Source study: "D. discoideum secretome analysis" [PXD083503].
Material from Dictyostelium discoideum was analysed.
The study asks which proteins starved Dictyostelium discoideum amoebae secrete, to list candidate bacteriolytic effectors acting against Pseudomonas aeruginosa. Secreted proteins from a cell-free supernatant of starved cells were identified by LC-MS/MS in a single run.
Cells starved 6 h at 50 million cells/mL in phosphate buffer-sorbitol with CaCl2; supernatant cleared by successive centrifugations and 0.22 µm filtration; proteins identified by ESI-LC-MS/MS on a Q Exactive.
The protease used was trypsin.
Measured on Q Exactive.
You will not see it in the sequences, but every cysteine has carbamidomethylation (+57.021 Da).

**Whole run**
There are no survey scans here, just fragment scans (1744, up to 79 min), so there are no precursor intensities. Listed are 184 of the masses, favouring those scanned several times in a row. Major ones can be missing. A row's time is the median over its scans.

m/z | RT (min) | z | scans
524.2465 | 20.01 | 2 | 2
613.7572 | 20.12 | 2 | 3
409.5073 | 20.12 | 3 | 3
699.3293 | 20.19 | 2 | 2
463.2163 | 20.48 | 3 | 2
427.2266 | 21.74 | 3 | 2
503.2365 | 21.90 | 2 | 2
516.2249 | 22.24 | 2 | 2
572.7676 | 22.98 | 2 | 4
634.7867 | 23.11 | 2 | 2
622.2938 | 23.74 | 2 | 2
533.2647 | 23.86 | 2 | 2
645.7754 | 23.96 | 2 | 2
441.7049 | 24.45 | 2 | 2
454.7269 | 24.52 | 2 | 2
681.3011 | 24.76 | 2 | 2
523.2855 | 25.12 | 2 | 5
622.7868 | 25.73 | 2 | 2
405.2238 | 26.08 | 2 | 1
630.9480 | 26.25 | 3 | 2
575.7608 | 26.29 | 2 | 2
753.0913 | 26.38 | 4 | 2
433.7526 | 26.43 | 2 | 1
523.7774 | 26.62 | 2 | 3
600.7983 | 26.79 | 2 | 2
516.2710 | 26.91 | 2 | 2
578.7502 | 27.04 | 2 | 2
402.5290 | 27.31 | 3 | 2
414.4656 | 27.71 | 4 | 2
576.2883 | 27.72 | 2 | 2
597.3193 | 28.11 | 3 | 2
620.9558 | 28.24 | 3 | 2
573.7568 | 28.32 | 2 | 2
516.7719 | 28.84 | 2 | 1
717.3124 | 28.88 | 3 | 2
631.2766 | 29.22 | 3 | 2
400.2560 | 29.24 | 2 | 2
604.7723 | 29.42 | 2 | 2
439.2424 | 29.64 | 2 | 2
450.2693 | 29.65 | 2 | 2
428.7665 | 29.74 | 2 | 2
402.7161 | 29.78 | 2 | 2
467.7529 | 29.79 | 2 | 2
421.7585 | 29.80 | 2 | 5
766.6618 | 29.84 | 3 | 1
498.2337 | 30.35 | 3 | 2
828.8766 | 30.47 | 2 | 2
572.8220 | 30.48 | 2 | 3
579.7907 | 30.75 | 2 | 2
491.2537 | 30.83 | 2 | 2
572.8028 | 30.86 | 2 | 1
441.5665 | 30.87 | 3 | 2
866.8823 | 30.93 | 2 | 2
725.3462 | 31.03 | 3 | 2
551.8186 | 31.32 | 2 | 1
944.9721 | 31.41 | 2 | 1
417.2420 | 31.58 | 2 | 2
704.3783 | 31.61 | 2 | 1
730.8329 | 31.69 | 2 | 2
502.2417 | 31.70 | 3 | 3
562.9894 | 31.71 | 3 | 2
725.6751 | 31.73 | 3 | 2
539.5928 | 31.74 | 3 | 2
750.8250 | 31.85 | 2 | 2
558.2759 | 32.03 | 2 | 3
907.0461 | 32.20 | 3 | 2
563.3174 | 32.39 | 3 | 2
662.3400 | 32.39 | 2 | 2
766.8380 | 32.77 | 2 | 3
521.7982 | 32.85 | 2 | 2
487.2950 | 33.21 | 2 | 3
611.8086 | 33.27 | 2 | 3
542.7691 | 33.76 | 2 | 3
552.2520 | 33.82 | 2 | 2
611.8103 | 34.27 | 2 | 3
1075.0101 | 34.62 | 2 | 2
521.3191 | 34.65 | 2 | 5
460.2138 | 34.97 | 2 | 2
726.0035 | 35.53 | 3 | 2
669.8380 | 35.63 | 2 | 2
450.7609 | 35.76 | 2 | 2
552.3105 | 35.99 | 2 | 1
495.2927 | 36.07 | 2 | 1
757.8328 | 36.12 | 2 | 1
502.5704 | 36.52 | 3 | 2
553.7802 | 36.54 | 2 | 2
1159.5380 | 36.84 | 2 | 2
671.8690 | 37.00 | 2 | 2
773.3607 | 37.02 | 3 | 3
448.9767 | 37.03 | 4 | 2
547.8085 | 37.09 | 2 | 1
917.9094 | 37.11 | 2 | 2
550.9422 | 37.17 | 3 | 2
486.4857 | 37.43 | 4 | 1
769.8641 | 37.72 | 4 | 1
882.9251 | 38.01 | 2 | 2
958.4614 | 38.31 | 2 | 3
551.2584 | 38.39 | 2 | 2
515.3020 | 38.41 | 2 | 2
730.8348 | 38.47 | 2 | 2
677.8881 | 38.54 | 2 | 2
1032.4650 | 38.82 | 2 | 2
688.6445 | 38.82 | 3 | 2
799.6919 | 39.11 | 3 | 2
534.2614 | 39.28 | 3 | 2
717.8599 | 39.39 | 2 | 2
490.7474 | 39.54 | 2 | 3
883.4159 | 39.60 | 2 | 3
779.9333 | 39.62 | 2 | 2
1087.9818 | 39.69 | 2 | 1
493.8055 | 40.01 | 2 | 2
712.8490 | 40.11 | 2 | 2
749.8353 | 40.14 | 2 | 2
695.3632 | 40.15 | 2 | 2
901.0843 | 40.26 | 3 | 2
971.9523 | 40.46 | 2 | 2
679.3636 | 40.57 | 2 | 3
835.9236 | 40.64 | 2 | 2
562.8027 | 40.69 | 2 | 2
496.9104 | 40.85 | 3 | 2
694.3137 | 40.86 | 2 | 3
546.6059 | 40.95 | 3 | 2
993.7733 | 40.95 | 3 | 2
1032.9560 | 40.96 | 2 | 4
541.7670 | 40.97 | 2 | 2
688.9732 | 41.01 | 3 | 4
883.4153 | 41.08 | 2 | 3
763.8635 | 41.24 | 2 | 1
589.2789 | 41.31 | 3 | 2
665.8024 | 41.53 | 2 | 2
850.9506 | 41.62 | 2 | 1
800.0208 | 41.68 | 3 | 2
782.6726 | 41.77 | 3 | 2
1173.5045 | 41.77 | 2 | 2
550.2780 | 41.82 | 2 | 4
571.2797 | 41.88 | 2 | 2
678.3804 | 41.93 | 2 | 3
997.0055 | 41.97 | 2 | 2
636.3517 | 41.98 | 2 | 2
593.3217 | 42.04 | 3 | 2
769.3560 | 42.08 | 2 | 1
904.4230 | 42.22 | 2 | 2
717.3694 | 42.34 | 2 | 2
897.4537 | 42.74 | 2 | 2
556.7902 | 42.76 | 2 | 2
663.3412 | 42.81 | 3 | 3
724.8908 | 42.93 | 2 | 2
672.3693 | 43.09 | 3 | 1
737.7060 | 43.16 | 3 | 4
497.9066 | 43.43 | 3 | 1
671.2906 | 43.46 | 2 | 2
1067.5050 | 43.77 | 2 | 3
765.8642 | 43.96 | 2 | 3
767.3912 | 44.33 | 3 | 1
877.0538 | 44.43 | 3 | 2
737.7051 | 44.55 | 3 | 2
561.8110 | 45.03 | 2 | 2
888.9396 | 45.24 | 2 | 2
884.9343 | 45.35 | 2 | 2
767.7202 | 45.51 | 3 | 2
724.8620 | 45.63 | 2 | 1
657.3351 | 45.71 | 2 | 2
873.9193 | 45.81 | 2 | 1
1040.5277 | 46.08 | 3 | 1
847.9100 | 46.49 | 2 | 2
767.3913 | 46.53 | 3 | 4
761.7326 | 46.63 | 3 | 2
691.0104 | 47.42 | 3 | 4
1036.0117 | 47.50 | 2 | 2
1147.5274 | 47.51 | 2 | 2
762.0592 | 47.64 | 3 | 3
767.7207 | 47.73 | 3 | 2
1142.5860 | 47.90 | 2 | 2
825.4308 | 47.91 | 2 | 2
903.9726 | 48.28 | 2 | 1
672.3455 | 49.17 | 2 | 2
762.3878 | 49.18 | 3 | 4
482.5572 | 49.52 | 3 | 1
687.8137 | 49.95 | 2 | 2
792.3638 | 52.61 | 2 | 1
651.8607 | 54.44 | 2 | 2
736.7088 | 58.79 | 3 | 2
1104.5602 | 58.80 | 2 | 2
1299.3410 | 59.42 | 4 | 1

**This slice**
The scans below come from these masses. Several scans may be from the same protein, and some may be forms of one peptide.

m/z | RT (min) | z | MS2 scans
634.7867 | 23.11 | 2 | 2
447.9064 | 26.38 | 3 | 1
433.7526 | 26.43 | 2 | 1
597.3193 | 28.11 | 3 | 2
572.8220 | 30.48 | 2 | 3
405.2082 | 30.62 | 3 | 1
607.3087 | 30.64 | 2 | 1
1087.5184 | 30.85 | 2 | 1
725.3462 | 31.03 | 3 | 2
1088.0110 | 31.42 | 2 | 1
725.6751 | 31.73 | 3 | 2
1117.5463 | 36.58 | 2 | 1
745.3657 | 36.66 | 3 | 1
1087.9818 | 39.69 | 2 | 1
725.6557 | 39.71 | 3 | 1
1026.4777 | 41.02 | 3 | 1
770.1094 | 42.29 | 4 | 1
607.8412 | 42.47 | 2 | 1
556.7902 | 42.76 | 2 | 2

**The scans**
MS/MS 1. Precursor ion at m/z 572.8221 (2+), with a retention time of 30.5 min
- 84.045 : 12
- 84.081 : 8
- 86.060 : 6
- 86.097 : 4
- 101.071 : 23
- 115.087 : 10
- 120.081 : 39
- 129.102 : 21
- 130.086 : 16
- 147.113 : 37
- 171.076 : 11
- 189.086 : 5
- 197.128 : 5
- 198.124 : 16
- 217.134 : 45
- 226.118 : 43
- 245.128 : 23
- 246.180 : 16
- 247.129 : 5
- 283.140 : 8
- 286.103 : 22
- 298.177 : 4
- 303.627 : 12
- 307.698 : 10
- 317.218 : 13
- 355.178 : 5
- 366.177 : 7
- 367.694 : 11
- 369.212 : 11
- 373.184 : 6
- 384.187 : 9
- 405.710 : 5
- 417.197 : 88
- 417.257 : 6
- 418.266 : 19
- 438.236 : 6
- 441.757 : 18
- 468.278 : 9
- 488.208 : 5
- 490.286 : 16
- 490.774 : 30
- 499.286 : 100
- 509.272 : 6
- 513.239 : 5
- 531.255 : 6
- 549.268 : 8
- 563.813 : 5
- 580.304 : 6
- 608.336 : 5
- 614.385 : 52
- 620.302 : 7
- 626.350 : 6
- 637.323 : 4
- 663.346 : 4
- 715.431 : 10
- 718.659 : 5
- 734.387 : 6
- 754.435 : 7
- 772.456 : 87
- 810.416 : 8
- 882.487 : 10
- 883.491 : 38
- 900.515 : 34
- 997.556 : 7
Interpreted peaks: y1 at 147.11 | y2 at 246.18 | y3 at 317.22 | y4 at 418.27 | y6 at 614.39 | y6++ at 307.70 | y7 at 715.43 | y8 at 772.46 | y9 at 900.52 | y10 at 997.56 | y10++ at 499.29 | b2 at 245.13 | b3 at 373.18 | b5 at 531.26 | y1-H2O at 129.10 | y1-NH3 at 130.09 | y9-NH3 at 883.49 | y9-H2O++ at 441.76 | y10-H2O++ at 490.29 | y10-NH3++ at 490.77 | b3-H2O at 355.18 | b5-H2O at 513.24 | b8-H2O at 810.42 | a2 at 217.13 | precursor-H2O++ at 563.81 | internal-PV at 197.13 | internal-PQ-CO at 198.12 | internal-PQ at 226.12 | internal-PQG at 283.14 | internal-TPV at 298.18 | internal-PVTA at 369.21 | internal-PQGT at 384.19 | internal-PVTAV at 468.28 | internal-PQGTPV at 580.30 | immonium Q-NH3 at 84.05 | immonium K-NH3 at 84.08 | immonium Q at 101.07 | immonium F at 120.08
Possible identities:
  FPQGTPVTAVK: 99%
Protein: Cysteine protease (DDB_G0291191, Q54F16)

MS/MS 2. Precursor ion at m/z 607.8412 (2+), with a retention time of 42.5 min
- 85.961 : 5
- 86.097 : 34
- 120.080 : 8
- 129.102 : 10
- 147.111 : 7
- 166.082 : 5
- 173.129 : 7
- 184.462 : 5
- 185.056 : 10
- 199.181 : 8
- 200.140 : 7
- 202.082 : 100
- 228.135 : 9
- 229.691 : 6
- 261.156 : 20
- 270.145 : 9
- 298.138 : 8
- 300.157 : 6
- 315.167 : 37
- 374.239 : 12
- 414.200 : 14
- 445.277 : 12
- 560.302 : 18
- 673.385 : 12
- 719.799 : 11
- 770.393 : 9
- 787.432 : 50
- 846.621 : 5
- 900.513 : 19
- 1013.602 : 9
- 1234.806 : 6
Interpreted peaks: y1 at 147.11 | y2 at 261.16 | y3 at 374.24 | y4 at 445.28 | y5 at 560.30 | y6 at 673.39 | y7 at 787.43 | y8 at 900.51 | y9 at 1013.60 | b2 at 202.08 | b3 at 315.17 | b7 at 770.39 | y1-H2O at 129.10 | b2-NH3 at 185.06 | b3-NH3 at 298.14 | internal-NL-CO at 200.14 | internal-NL at 228.14 | internal-IDA at 300.16 | internal-NIDA at 414.20 | immonium L/I at 86.10
Possible identities:
  SNLLNIDALNK: 99%
Protein: Cysteine protease (DDB_G0291191, Q54F16)

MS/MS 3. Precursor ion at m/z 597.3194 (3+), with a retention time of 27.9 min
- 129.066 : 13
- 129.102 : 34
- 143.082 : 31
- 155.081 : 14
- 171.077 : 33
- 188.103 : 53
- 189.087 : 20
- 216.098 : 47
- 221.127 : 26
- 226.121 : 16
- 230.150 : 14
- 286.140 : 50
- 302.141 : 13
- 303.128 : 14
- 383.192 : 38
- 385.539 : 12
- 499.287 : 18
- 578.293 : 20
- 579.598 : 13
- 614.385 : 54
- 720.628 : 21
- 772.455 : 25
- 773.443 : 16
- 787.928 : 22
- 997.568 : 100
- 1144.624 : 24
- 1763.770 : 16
Relative to scan 1, the neutral mass is about 645.31 Da heavier. Shared peaks include scan 1's y6, y8, y10 and y10++.
Interpreted peaks: y6 at 614.39 | y8 at 772.46 | y10 at 997.57 | y10++ at 499.29 | y11 at 1144.62 | y16++ at 787.93 | b2 at 216.10 | y1-H2O at 129.10 | a2 at 188.10 | internal-ST-H2O at 171.08 | internal-ST at 189.09 | internal-TK at 230.15 | internal-TGGS at 303.13
Possible identities:
  NTGGSTKFPQGTPVTAVK: 90%
Protein: Cysteine protease (DDB_G0291191, Q54F16)

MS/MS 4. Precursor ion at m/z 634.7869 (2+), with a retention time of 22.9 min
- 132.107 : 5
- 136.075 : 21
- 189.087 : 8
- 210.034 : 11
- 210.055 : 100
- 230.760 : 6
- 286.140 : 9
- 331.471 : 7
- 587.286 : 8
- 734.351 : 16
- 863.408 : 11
Interpreted peaks: y5 at 587.29 | y6 at 734.35 | y7 at 863.41 | immonium Y at 136.08
Possible identities:
  YNQEFNNSPR: 90%
Protein: Serine carboxypeptidase S10 family member 1 (DDB_G0291912, Q54DY7)

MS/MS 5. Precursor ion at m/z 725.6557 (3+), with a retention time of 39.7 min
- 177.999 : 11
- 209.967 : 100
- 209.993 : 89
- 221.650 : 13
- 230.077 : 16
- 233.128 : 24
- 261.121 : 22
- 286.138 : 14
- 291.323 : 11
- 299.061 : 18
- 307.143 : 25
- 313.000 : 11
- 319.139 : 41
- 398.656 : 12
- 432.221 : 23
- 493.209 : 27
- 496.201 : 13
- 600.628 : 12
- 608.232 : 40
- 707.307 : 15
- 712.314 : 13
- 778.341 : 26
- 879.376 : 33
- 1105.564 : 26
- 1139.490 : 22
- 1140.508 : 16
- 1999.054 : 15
Interpreted peaks: y2 at 307.14 | y4 at 493.21 | y5 at 608.23 | y6 at 707.31 | y7 at 778.34 | y8 at 879.38 | y10 at 1139.49 | b3 at 230.08 | internal-AVD at 286.14
Possible identities:
  N[Deamidated]GGIQTEATYPYTAVDGECK: 90%
Protein: Cysteine protease (DDB_G0291191, Q54F16)

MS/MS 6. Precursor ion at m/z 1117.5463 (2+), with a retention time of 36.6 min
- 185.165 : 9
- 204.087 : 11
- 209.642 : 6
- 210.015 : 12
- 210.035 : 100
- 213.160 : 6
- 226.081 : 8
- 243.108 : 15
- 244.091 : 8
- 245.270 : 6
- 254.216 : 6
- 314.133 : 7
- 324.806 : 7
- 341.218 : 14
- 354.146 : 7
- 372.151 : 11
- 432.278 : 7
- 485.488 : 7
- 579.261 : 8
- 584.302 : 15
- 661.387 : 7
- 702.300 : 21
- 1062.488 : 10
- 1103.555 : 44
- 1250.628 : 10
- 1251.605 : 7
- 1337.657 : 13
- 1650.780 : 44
Interpreted peaks: y4 at 432.28 | y6 at 661.39 | y10 at 1103.56 | y11 at 1250.63 | y12 at 1337.66 | y15 at 1650.78 | b2 at 213.16 | b3 at 341.22 | b5 at 584.30 | a2 at 185.17 | internal-EPS at 314.13 | internal-QNE at 372.15
Possible identities:
  IVQNEPSESFPDTETQTLAK: 90%
Protein: Phospholipase D Y (pldY, Q54K50)

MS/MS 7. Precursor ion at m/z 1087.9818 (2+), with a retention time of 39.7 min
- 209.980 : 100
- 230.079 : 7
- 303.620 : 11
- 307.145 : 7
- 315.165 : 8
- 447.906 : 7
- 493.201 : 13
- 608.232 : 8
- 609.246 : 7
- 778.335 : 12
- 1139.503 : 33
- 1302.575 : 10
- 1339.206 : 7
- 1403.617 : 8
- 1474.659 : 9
Same neutral mass as scan 5, in a different charge state and at about the same time. Recurring here: scan 5's b3, y2, y4, y5, y7 and y10.
Interpreted peaks: y2 at 307.15 | y4 at 493.20 | y5 at 608.23 | y7 at 778.34 | y10 at 1139.50 | y11 at 1302.58 | y12 at 1403.62 | y13 at 1474.66 | b3 at 230.08
Possible identities:
  N[Deamidated]GGIQTEATYPYTAVDGECK: 90%
Protein: Cysteine protease (DDB_G0291191, Q54F16)

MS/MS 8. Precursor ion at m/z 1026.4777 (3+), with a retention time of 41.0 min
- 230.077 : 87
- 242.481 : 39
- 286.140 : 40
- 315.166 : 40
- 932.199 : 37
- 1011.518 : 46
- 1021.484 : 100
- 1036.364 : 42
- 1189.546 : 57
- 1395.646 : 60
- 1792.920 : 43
Interpreted peaks: y13 at 1395.65 | y19++ at 1021.48 | b3 at 230.08 | internal-AVD at 286.14
Possible identities:
  N[Deamidated]GGIQTEATYPYTAVDGECKFNSAQVGAK: 60%
Protein: Cysteine protease (DDB_G0291191, Q54F16), if the peptide is right

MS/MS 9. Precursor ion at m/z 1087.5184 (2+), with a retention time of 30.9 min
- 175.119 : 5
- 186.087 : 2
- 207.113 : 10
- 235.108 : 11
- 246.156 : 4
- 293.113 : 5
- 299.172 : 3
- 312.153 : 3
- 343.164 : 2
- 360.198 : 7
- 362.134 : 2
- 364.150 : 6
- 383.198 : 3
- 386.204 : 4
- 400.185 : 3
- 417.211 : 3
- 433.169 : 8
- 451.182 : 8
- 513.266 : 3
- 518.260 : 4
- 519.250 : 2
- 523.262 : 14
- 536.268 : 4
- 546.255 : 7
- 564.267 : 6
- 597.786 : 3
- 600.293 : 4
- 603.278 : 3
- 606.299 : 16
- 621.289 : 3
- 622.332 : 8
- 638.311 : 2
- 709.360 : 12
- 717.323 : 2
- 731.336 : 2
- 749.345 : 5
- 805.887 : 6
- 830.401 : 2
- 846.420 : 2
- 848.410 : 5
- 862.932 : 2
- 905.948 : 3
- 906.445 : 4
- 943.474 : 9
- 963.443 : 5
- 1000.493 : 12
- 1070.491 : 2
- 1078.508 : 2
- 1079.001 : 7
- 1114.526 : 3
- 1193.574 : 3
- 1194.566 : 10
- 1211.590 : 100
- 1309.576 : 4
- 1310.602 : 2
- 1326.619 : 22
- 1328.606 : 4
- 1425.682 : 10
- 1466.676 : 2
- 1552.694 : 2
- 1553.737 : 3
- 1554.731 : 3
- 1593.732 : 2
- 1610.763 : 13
Interpreted peaks: y1 at 175.12 | y2 at 246.16 | y3 at 360.20 | y4 at 523.26 | y5 at 622.33 | y6 at 709.36 | y7 at 846.42 | y8 at 943.47 | y9 at 1000.49 | y10 at 1114.53 | y11 at 1211.59 | y11++ at 606.30 | y12 at 1326.62 | y13 at 1425.68 | y14 at 1553.74 | y15 at 1610.76 | y15++ at 805.89 | y17++ at 905.95 | b2 at 235.11 | b3 at 364.15 | b4 at 451.18 | b5 at 564.27 | b6 at 621.29 | b7 at 749.35 | b8 at 848.41 | b9 at 963.44 | b13 at 1328.61 | b15 at 1552.69 | y11-H2O at 1193.57 | y11-NH3 at 1194.57 | y11-NH3++ at 597.79 | y12-NH3 at 1309.58 | y15-NH3 at 1593.73 | b4-H2O at 433.17 | b5-H2O at 546.26 | b6-H2O at 603.28 | b7-H2O at 731.34 | b8-H2O at 830.40 | b13-H2O at 1310.60 | a2 at 207.11 | a5 at 536.27 | precursor-H2O++ at 1078.51 | precursor-NH3++ at 1079.00 | internal-GQ at 186.09 | internal-YE at 293.11 | internal-LGQ at 299.17 | internal-VDP at 312.15 | internal-SLGQ at 386.20 | internal-GQVD at 400.19 | y17++ M+1 at 906.45 | y14 M+1 at 1554.73
Possible identities:
  AYESLGQVDPNGPHSVYNAR: 99%
Protein: Probable GH family 25 lysozyme 2 (DDB_G0274181, Q86KC1)

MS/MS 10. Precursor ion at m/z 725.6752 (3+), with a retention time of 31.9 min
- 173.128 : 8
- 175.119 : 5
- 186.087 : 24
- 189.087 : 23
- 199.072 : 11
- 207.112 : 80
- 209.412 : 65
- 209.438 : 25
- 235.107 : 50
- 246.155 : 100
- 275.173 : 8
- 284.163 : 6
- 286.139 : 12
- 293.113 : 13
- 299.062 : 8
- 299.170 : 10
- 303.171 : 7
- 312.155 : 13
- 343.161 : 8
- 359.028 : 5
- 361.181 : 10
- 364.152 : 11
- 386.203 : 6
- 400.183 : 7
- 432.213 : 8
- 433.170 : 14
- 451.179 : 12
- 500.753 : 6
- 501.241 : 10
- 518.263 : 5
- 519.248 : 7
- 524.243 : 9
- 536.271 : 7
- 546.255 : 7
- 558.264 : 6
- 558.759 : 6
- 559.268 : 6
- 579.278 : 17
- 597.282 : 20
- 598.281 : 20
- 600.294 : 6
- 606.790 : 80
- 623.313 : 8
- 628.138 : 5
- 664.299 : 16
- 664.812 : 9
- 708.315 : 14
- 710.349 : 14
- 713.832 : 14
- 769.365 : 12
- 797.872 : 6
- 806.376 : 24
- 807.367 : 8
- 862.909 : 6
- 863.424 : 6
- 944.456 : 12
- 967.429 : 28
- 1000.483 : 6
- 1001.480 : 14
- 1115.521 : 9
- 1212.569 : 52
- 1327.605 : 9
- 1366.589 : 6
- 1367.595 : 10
Relative to scan 9, the neutral mass is about 0.98 Da heavier. Shared peaks include scan 9's b2, b3, b4, y1 and y2. Shifted by that mass: scan 9's y3 to 361.18, y4 to 524.24, y5 to 623.31, y6 to 710.35, y8 to 944.46.
Interpreted peaks: y1 at 175.12 | y2 at 246.16 | y3 at 361.18 | y4 at 524.24 | y5 at 623.31 | y5++ at 312.16 | y6 at 710.35 | y8 at 944.46 | y9 at 1001.48 | y9++ at 501.24 | y10 at 1115.52 | y10++ at 558.26 | y11 at 1212.57 | y11++ at 606.79 | y12 at 1327.61 | y12++ at 664.30 | y13++ at 713.83 | y15++ at 806.38 | y16++ at 862.91 | b2 at 235.11 | b3 at 364.15 | b4 at 451.18 | y11-NH3++ at 598.28 | y14-NH3++ at 769.37 | y15-NH3++ at 797.87 | b4-H2O at 433.17 | b5-H2O at 546.26 | a2 at 207.11 | internal-GQ at 186.09 | internal-YE at 293.11 | internal-LGQ at 299.17 | internal-QVD at 343.16 | internal-SLGQ at 386.20 | internal-GQVD at 400.18
Possible identities:
  AYESLGQVDPNGPHSVYN[Deamidated]AR: 99%
Protein: Probable GH family 25 lysozyme 2 (DDB_G0274181, Q86KC1)

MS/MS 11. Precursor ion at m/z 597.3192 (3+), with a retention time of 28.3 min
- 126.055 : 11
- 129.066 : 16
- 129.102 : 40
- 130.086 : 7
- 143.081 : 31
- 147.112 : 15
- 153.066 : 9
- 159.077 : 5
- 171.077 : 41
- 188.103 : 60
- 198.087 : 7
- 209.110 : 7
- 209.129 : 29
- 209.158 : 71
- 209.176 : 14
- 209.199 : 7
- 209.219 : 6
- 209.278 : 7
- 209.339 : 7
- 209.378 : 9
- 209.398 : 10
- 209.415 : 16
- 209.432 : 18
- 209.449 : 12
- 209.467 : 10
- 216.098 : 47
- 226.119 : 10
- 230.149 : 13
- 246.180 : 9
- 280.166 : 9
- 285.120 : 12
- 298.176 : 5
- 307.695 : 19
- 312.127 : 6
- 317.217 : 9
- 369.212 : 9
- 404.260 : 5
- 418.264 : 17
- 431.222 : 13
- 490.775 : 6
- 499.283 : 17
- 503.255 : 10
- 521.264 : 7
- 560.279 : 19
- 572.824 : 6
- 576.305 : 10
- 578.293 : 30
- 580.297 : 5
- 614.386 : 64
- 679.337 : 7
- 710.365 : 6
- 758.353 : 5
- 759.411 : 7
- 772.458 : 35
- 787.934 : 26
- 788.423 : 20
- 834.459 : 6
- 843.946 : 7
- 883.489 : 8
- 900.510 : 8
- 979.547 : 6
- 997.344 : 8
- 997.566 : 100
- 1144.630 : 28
The same precursor as scan 3 and at about the same time. Shared peaks include that scan's b2, y6, y8, y10, y10++, y11 and y16++.
Interpreted peaks: y1 at 147.11 | y2 at 246.18 | y3 at 317.22 | y4 at 418.26 | y6 at 614.39 | y6++ at 307.70 | y8 at 772.46 | y9 at 900.51 | y10 at 997.57 | y10++ at 499.28 | y11 at 1144.63 | y11++ at 572.82 | y15++ at 759.41 | y16++ at 787.93 | b2 at 216.10 | y1-H2O at 129.10 | y1-NH3 at 130.09 | y9-NH3 at 883.49 | y10-H2O at 979.55 | y10-NH3++ at 490.78 | b2-H2O at 198.09 | b4-H2O at 312.13 | a2 at 188.10 | internal-TG at 159.08 | internal-PQ at 226.12 | internal-TK at 230.15 | internal-TPV-H2O at 280.17 | internal-TPV at 298.18 | internal-PVTA at 369.21
Possible identities:
  NTGGSTKFPQGTPVTAVK: 99%
Protein: Cysteine protease (DDB_G0291191, Q54F16)

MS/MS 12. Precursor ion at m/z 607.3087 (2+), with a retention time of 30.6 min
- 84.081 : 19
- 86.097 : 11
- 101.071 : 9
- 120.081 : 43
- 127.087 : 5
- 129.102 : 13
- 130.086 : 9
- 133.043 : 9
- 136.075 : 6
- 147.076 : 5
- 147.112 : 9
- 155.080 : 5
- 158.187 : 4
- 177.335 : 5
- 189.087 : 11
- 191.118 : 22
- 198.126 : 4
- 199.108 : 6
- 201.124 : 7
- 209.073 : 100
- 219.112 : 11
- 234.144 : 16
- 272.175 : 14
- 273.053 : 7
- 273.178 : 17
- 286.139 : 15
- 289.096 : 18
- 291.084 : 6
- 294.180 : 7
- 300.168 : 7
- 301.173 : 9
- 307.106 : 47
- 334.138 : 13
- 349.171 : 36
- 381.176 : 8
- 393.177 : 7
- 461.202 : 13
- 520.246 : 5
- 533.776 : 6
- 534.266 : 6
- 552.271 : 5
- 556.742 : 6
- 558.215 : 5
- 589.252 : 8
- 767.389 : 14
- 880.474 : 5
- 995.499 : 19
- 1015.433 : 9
Interpreted peaks: y1 at 147.11 | y2 at 294.18 | y6 at 767.39 | y7 at 880.47 | y8 at 995.50 | y9++ at 533.78 | b2 at 219.11 | b3 at 334.14 | y1-H2O at 129.10 | y1-NH3 at 130.09 | a2 at 191.12 | immonium K-NH3 at 84.08 | immonium L/I at 86.10 | immonium F at 120.08
Possible identities:
  FADLSKEEFK: 99%
Protein: Cysteine protease (DDB_G0291191, Q54F16)

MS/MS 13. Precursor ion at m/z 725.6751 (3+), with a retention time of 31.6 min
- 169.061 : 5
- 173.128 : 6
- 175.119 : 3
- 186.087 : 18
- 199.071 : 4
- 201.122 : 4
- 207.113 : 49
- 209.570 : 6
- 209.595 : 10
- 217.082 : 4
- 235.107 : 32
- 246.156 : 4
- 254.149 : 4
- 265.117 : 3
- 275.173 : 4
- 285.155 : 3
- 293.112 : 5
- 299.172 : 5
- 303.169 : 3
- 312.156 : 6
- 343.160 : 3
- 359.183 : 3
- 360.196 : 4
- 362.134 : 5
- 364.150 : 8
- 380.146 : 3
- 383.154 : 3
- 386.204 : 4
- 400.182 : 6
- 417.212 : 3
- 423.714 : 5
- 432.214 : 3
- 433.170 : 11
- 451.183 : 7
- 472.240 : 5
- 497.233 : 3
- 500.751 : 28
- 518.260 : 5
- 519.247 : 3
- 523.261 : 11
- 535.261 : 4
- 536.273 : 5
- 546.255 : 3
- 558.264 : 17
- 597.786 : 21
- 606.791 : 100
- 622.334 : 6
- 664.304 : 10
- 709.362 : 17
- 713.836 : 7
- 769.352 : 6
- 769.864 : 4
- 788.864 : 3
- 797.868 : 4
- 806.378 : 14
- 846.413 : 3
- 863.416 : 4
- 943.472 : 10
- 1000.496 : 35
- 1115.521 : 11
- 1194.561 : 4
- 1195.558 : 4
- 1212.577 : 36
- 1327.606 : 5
Same precursor as scan 10 and at about the same time. A modification may sit on another residue here, which would move the fragments between the two sites. The peaks in common include that scan's y10, y10++, y11, y11++, y12, y12++, y13++ and y15++.
Interpreted peaks: y1 at 175.12 | y2 at 246.16 | y3 at 360.20 | y4 at 523.26 | y5 at 622.33 | y6 at 709.36 | y7 at 846.41 | y7++ at 423.71 | y8 at 943.47 | y8++ at 472.24 | y9 at 1000.50 | y9++ at 500.75 | y10 at 1115.52 | y10++ at 558.26 | y11 at 1212.58 | y11++ at 606.79 | y12 at 1327.61 | y12++ at 664.30 | y13++ at 713.84 | y15++ at 806.38 | b2 at 235.11 | b3 at 364.15 | b4 at 451.18 | y11-H2O at 1194.56 | y11-NH3 at 1195.56 | y11-H2O++ at 597.79 | y14-NH3++ at 769.35 | y15-NH3++ at 797.87 | b4-H2O at 433.17 | b5-H2O at 546.26 | a2 at 207.11 | internal-SL-CO at 173.13 | internal-GQ at 186.09 | internal-ES-H2O at 199.07 | internal-SL at 201.12 | internal-ES at 217.08 | internal-YE-CO at 265.12 | internal-GQV at 285.16 | internal-YE at 293.11 | internal-LGQ at 299.17 | internal-VDP at 312.16 | internal-QVD at 343.16 | internal-YES-H2O at 362.13 | internal-YES at 380.15 | internal-SLGQ at 386.20 | internal-GQVD at 400.18
Possible identities:
  AYESLGQVDPN[Deamidated]GPHSVYNAR: 99%
Protein: Probable GH family 25 lysozyme 2 (DDB_G0274181, Q86KC1)

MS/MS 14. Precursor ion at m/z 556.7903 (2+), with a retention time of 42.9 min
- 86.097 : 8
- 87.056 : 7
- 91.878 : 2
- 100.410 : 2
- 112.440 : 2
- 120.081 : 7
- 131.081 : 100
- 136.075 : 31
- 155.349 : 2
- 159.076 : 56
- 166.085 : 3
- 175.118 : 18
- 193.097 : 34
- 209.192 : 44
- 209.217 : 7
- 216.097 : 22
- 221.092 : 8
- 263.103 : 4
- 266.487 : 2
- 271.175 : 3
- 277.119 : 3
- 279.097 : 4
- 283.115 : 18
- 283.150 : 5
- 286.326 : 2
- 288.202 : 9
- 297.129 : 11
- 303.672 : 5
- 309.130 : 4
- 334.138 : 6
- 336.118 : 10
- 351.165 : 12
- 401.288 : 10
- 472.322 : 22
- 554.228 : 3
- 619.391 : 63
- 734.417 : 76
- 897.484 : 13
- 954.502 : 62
Interpreted peaks: y1 at 175.12 | y2 at 288.20 | y3 at 401.29 | y4 at 472.32 | y5 at 619.39 | y6 at 734.42 | y7 at 897.48 | y8 at 954.50 | b2 at 159.08 | b3 at 216.10 | y2-NH3 at 271.18 | a2 at 131.08 | internal-GY-CO at 193.10 | internal-GY at 221.09 | internal-DF at 263.10 | internal-YD at 279.10 | internal-DFA at 334.14 | internal-GYD at 336.12 | immonium L/I at 86.10 | immonium F at 120.08 | immonium Y at 136.08
Possible identities:
  SAGYDFAIIR: 99%
Protein: Probable GH family 25 lysozyme 2 (DDB_G0274181, Q86KC1)

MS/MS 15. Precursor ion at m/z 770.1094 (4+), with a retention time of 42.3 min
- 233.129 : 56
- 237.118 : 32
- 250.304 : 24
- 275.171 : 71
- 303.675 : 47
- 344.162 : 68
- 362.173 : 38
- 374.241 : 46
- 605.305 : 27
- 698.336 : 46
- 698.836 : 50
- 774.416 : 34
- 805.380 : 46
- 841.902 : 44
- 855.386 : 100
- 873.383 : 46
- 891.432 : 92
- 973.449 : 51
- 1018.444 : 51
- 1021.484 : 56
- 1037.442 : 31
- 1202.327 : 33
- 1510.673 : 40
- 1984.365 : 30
Interpreted peaks: y3 at 275.17 | y4 at 374.24 | y8 at 774.42 | y11++ at 605.31 | y13++ at 698.34 | y14 at 1510.67 | y15++ at 805.38 | y17++ at 891.43 | y19++ at 1021.48 | b9 at 873.38 | b9-H2O at 855.39 | b10-H2O at 1018.44 | internal-TYP-H2O at 344.16 | internal-TYP at 362.17 | y13++ M+1 at 698.84
Possible identities:
  N[Deamidated]GGIQTEATYPYTAVDGECKFNSAQVGAK: 85%
Protein: Cysteine protease (DDB_G0291191, Q54F16)

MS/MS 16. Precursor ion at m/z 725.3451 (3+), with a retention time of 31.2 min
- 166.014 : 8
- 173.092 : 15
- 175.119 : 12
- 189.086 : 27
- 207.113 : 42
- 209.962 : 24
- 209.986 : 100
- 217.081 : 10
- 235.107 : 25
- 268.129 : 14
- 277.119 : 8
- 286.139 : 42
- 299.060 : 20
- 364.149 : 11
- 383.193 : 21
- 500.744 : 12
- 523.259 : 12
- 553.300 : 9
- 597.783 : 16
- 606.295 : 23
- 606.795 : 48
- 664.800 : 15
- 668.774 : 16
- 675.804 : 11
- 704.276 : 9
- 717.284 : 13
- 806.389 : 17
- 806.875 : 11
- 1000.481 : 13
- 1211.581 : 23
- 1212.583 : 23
Same neutral mass as scan 9, at another charge and at about the same time. The peaks in common include that scan's b2, b3, y1, y4, y9, y11 and y11++.
Interpreted peaks: y1 at 175.12 | y4 at 523.26 | y9 at 1000.48 | y9++ at 500.74 | y11 at 1211.58 | y11++ at 606.30 | b2 at 235.11 | b3 at 364.15 | y11-NH3++ at 597.78 | a2 at 207.11 | y11 M+1 at 1212.58
Possible identities:
  AYESLGQVDPNGPHSVYNAR: 90%
Protein: Probable GH family 25 lysozyme 2 (DDB_G0274181, Q86KC1)

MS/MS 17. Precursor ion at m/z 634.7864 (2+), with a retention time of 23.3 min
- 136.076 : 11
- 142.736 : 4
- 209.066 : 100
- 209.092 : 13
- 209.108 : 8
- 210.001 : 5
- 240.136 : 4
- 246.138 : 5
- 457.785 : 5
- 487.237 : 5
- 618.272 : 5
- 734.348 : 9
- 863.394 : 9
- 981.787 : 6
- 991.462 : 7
Interpreted peaks: y6 at 734.35 | y7 at 863.39 | y8 at 991.46 | y8-H2O++ at 487.24 | immonium Y at 136.08
Possible identities:
  YNQEFNNSPR: 90%
Protein: Serine carboxypeptidase S10 family member 1 (DDB_G0291912, Q54DY7)

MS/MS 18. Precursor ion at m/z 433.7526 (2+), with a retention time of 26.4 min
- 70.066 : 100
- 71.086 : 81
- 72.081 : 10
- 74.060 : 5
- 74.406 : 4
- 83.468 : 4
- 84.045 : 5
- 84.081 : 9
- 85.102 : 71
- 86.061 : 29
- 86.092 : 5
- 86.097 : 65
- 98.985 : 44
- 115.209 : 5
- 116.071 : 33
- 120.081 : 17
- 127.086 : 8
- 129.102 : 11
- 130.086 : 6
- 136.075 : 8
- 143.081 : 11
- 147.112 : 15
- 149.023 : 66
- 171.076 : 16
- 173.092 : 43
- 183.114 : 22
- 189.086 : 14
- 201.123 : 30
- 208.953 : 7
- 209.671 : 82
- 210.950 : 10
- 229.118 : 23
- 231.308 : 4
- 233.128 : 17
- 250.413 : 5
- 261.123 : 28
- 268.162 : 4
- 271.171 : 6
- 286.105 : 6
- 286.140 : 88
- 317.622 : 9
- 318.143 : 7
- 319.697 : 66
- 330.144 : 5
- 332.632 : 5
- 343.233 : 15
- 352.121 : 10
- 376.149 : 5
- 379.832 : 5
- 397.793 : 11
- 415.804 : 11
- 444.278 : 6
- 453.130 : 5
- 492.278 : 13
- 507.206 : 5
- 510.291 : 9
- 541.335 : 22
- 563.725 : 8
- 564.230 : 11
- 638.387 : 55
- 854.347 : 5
Interpreted peaks: nothing assigned
Possible identities: not identified

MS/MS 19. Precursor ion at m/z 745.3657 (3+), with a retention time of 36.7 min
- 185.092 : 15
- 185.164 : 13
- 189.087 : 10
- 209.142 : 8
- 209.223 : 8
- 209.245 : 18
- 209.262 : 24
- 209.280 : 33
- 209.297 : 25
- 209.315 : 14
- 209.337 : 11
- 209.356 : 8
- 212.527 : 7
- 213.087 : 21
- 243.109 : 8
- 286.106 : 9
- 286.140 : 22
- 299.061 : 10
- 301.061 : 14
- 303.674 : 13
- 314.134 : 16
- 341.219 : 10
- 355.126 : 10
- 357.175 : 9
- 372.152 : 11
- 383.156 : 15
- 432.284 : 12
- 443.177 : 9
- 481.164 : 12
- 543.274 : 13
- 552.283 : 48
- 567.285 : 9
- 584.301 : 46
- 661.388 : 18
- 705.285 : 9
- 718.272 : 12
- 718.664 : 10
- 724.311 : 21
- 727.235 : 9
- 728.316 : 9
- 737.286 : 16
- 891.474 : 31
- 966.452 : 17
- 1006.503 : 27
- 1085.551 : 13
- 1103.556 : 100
The same neutral mass as scan 6, in a different charge state and at about the same time. Recurring here: that scan's b3, b5, y4, y6 and y10.
Interpreted peaks: y4 at 432.28 | y6 at 661.39 | y8 at 891.47 | y9 at 1006.50 | y10 at 1103.56 | y10++ at 552.28 | b3 at 341.22 | b5 at 584.30 | y10-H2O at 1085.55 | y10-H2O++ at 543.27 | b5-NH3 at 567.29 | b9-H2O at 966.45 | a2 at 185.16 | internal-PS at 185.09 | internal-PD at 213.09 | internal-QN at 243.11 | internal-EPS at 314.13 | internal-QNE at 372.15 | internal-EPSE at 443.18
Possible identities:
  IVQNEPSESFPDTETQTLAK: 90%
Protein: Phospholipase D Y (pldY, Q54K50)

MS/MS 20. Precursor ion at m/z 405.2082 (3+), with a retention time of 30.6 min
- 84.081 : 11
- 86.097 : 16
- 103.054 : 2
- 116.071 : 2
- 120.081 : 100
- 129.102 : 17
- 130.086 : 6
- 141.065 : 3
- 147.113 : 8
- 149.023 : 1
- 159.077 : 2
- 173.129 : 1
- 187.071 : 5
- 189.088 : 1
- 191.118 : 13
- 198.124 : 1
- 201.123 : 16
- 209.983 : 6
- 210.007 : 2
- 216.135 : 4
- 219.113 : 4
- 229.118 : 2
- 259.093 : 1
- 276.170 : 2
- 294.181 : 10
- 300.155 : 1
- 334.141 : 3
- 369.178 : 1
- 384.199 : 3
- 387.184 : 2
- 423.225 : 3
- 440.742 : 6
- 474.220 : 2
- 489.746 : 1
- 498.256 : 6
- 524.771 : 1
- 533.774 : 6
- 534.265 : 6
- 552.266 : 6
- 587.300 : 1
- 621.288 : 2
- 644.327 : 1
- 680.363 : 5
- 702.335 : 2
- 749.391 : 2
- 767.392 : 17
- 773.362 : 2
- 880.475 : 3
The same neutral mass as scan 12, at another charge and at about the same time. The peaks in common include that scan's b2, b3, y1, y2, y6, y7 and y9++.
Interpreted peaks: y1 at 147.11 | y2 at 294.18 | y3 at 423.23 | y4 at 552.27 | y5 at 680.36 | y6 at 767.39 | y6++ at 384.20 | y7 at 880.48 | y7++ at 440.74 | y8++ at 498.26 | y9++ at 533.77 | b2 at 219.11 | b3 at 334.14 | y1-H2O at 129.10 | y1-NH3 at 130.09 | y2-H2O at 276.17 | y6-H2O at 749.39 | y8-NH3++ at 489.75 | y9-H2O++ at 524.77 | a2 at 191.12 | internal-AD-CO at 159.08 | internal-LS-CO at 173.13 | internal-AD at 187.07 | internal-SK-H2O at 198.12 | internal-LS at 201.12 | internal-SK at 216.14 | internal-DL at 229.12 | internal-EE at 259.09 | internal-ADL at 300.16 | internal-KEE-H2O at 369.18 | internal-KEE at 387.18 | internal-SKEE at 474.22 | immonium K-NH3 at 84.08 | immonium L/I at 86.10 | immonium F at 120.08
Possible identities:
  FADLSKEEFK: 99%
Protein: Cysteine protease (DDB_G0291191, Q54F16)

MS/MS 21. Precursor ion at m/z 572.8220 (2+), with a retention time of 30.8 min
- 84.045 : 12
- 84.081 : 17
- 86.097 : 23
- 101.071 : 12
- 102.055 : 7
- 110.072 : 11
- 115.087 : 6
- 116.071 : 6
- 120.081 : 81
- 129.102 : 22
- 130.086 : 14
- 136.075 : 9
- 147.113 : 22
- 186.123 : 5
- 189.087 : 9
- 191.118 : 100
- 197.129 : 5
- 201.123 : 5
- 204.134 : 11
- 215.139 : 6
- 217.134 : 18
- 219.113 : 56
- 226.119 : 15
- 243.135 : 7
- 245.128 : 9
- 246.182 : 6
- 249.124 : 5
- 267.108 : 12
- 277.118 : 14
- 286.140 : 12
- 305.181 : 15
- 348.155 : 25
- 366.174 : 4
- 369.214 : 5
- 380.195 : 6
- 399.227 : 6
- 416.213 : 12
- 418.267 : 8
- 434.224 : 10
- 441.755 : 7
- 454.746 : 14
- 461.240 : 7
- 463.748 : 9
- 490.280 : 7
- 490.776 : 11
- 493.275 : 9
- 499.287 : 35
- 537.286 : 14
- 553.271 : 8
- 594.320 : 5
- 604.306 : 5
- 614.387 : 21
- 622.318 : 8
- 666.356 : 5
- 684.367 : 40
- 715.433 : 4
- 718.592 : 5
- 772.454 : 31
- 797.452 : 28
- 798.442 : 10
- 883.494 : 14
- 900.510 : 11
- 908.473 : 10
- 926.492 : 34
Same precursor as scan 1 and at about the same time. Shared peaks include that scan's y1, y2, y4, y6, y7, y8, y9 and y10++.
Interpreted peaks: y1 at 147.11 | y2 at 246.18 | y4 at 418.27 | y6 at 614.39 | y7 at 715.43 | y8 at 772.45 | y9 at 900.51 | y10++ at 499.29 | b2 at 245.13 | y1-H2O at 129.10 | y1-NH3 at 130.09 | y9-NH3 at 883.49 | y9-H2O++ at 441.76 | y10-H2O++ at 490.28 | y10-NH3++ at 490.78 | a2 at 217.13 | internal-PVTA at 369.21 | immonium Q-NH3 at 84.05 | immonium K-NH3 at 84.08 | immonium Q at 101.07 | immonium F at 120.08
Possible identities:
  FPQGTPVTAVK: 99%
Protein: Cysteine protease (DDB_G0291191, Q54F16)
Apparently also in the isolation window: AFELLHETGK (2+), giving y2 at 204.13 | b2 at 219.11 | y3 at 305.18 | b3 at 348.16 | y4 at 434.22 | b4 at 461.24 | y6 at 684.37 | y7 at 797.45 | y8 at 926.49

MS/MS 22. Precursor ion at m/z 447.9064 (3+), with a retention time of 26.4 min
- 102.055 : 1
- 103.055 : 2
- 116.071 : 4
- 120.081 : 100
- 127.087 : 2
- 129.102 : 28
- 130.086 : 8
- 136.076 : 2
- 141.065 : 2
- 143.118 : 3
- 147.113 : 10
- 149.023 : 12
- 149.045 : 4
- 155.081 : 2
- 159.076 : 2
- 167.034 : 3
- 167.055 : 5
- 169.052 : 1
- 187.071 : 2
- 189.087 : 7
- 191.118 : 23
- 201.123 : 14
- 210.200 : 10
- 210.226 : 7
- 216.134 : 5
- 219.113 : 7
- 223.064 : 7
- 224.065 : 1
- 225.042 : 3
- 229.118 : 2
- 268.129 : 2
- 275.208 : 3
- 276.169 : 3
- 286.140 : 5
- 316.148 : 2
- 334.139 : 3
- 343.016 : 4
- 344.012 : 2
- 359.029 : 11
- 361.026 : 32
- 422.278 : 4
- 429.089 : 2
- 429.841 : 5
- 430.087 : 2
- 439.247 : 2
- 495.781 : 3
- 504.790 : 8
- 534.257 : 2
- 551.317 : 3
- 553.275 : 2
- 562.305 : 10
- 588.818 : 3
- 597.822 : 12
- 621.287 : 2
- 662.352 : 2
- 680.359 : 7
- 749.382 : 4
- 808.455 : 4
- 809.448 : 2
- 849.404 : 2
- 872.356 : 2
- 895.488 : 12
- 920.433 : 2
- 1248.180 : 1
Relative to scan 12, this peptide measures about 128.09 Da heavier. Shared peaks include that scan's b2, b3 and y1. Shifted by that mass, divided by the ion's charge: that scan's y2 to 422.28 (y3 here), y6 to 895.49 (y7 here), y9++ to 597.82 (y10++ here).
Interpreted peaks: y1 at 147.11 | y2 at 275.21 | y3 at 422.28 | y4 at 551.32 | y5 at 680.36 | y6 at 808.46 | y7 at 895.49 | y8++ at 504.79 | y9++ at 562.31 | y10++ at 597.82 | b2 at 219.11 | b3 at 334.14 | b5 at 534.26 | b6 at 662.35 | b8 at 920.43 | y1-H2O at 129.10 | y1-NH3 at 130.09 | y7-H2O++ at 439.25 | y8-H2O++ at 495.78 | y10-H2O++ at 588.82 | a2 at 191.12 | internal-AD-CO at 159.08 | internal-AD at 187.07 | internal-LS at 201.12 | internal-SK at 216.13 | internal-DL at 229.12 | internal-FK at 276.17 | internal-DLS at 316.15 | immonium E at 102.06 | immonium F at 120.08
Possible identities:
  FADLSKEEFKK: 99%
Protein: Cysteine protease (DDB_G0291191, Q54F16)

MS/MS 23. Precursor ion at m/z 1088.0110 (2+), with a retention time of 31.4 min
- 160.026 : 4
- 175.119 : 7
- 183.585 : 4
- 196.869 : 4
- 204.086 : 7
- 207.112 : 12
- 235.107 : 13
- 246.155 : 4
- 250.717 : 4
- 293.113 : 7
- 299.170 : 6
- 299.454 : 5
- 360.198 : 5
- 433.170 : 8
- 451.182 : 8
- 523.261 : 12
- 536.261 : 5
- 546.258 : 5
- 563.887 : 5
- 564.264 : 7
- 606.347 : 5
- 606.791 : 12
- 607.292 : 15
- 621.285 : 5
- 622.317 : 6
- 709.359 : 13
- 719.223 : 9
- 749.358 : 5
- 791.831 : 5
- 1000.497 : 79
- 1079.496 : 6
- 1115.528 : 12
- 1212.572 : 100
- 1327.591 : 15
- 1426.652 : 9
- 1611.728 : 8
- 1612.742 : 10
Same neutral mass as scan 10, in a different charge state and at about the same time. A modification may sit on another residue here, which would move the fragments between the two sites. Shared peaks include that scan's b2, b4, y1, y2, y10, y11, y11++ and y12.
Interpreted peaks: y1 at 175.12 | y2 at 246.16 | y3 at 360.20 | y4 at 523.26 | y6 at 709.36 | y9 at 1000.50 | y10 at 1115.53 | y11 at 1212.57 | y11++ at 606.79 | y12 at 1327.59 | y13 at 1426.65 | y15 at 1611.73 | b2 at 235.11 | b4 at 451.18 | b5 at 564.26 | b6 at 621.29 | b4-H2O at 433.17 | b5-H2O at 546.26 | a2 at 207.11 | precursor-NH3++ at 1079.50 | internal-YE at 293.11 | internal-LGQ at 299.17 | y11++ M+1 at 607.29 | y15 M+1 at 1612.74
Possible identities:
  AYESLGQVDPN[Deamidated]GPHSVYNAR: 99%
Protein: Probable GH family 25 lysozyme 2 (DDB_G0274181, Q86KC1)

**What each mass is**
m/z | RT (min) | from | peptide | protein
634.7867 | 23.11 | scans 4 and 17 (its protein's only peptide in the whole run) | YNQEFNNSPR | DDB_G0291912 (rests on one peptide)
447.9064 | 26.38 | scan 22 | FADLSKEEFKK | Cysteine protease (Q54F16)
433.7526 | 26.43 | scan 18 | unlabelled | -
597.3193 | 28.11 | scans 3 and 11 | NTGGSTKFPQGTPVTAVK | Cysteine protease (Q54F16)
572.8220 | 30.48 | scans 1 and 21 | FPQGTPVTAVK | Cysteine protease (Q54F16)
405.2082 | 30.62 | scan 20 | FADLSKEEFK | Cysteine protease (Q54F16)
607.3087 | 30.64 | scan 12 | FADLSKEEFK | Cysteine protease (Q54F16)
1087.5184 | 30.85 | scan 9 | AYESLGQVDPNGPHSVYNAR | DDB_G0274181
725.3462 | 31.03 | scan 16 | AYESLGQVDPNGPHSVYNAR | DDB_G0274181
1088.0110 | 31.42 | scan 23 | AYESLGQVDPN[Deamidated]GPHSVYNAR | DDB_G0274181
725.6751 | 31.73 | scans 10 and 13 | AYESLGQVDPN[Deamidated]GPHSVYNAR | DDB_G0274181
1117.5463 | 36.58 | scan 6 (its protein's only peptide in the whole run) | IVQNEPSESFPDTETQTLAK | pldY (rests on one peptide)
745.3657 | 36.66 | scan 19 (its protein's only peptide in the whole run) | IVQNEPSESFPDTETQTLAK | pldY (rests on one peptide)
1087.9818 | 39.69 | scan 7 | N[Deamidated]GGIQTEATYPYTAVDGECK | Cysteine protease (Q54F16)
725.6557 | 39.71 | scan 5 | N[Deamidated]GGIQTEATYPYTAVDGECK | Cysteine protease (Q54F16)
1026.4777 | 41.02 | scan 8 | N[Deamidated]GGIQTEATYPYTAVDGECKFNSAQVGAK (uncertain) | Cysteine protease (Q54F16), if the peptide is right
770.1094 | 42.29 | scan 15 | N[Deamidated]GGIQTEATYPYTAVDGECKFNSAQVGAK | Cysteine protease (Q54F16)
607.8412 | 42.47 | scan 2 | SNLLNIDALNK | Cysteine protease (Q54F16)
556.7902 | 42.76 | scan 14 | SAGYDFAIIR | DDB_G0274181

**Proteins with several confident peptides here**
- Scans 1, 2, 3, 5, 7, 11, 12, 15, 20, 21 and 22: 7 peptides of Cysteine protease (DDB_G0291191, Q54F16). These scans cover residues 52-62, 78-88, 124-141 and 212-240 of its 352 residues. Scan 8 may belong here too.
- Scans 9, 10, 13, 14, 16 and 23: 2 peptides of Probable GH family 25 lysozyme 2 (DDB_G0274181, Q86KC1). These scans cover residues 39-68 of its 212 residues.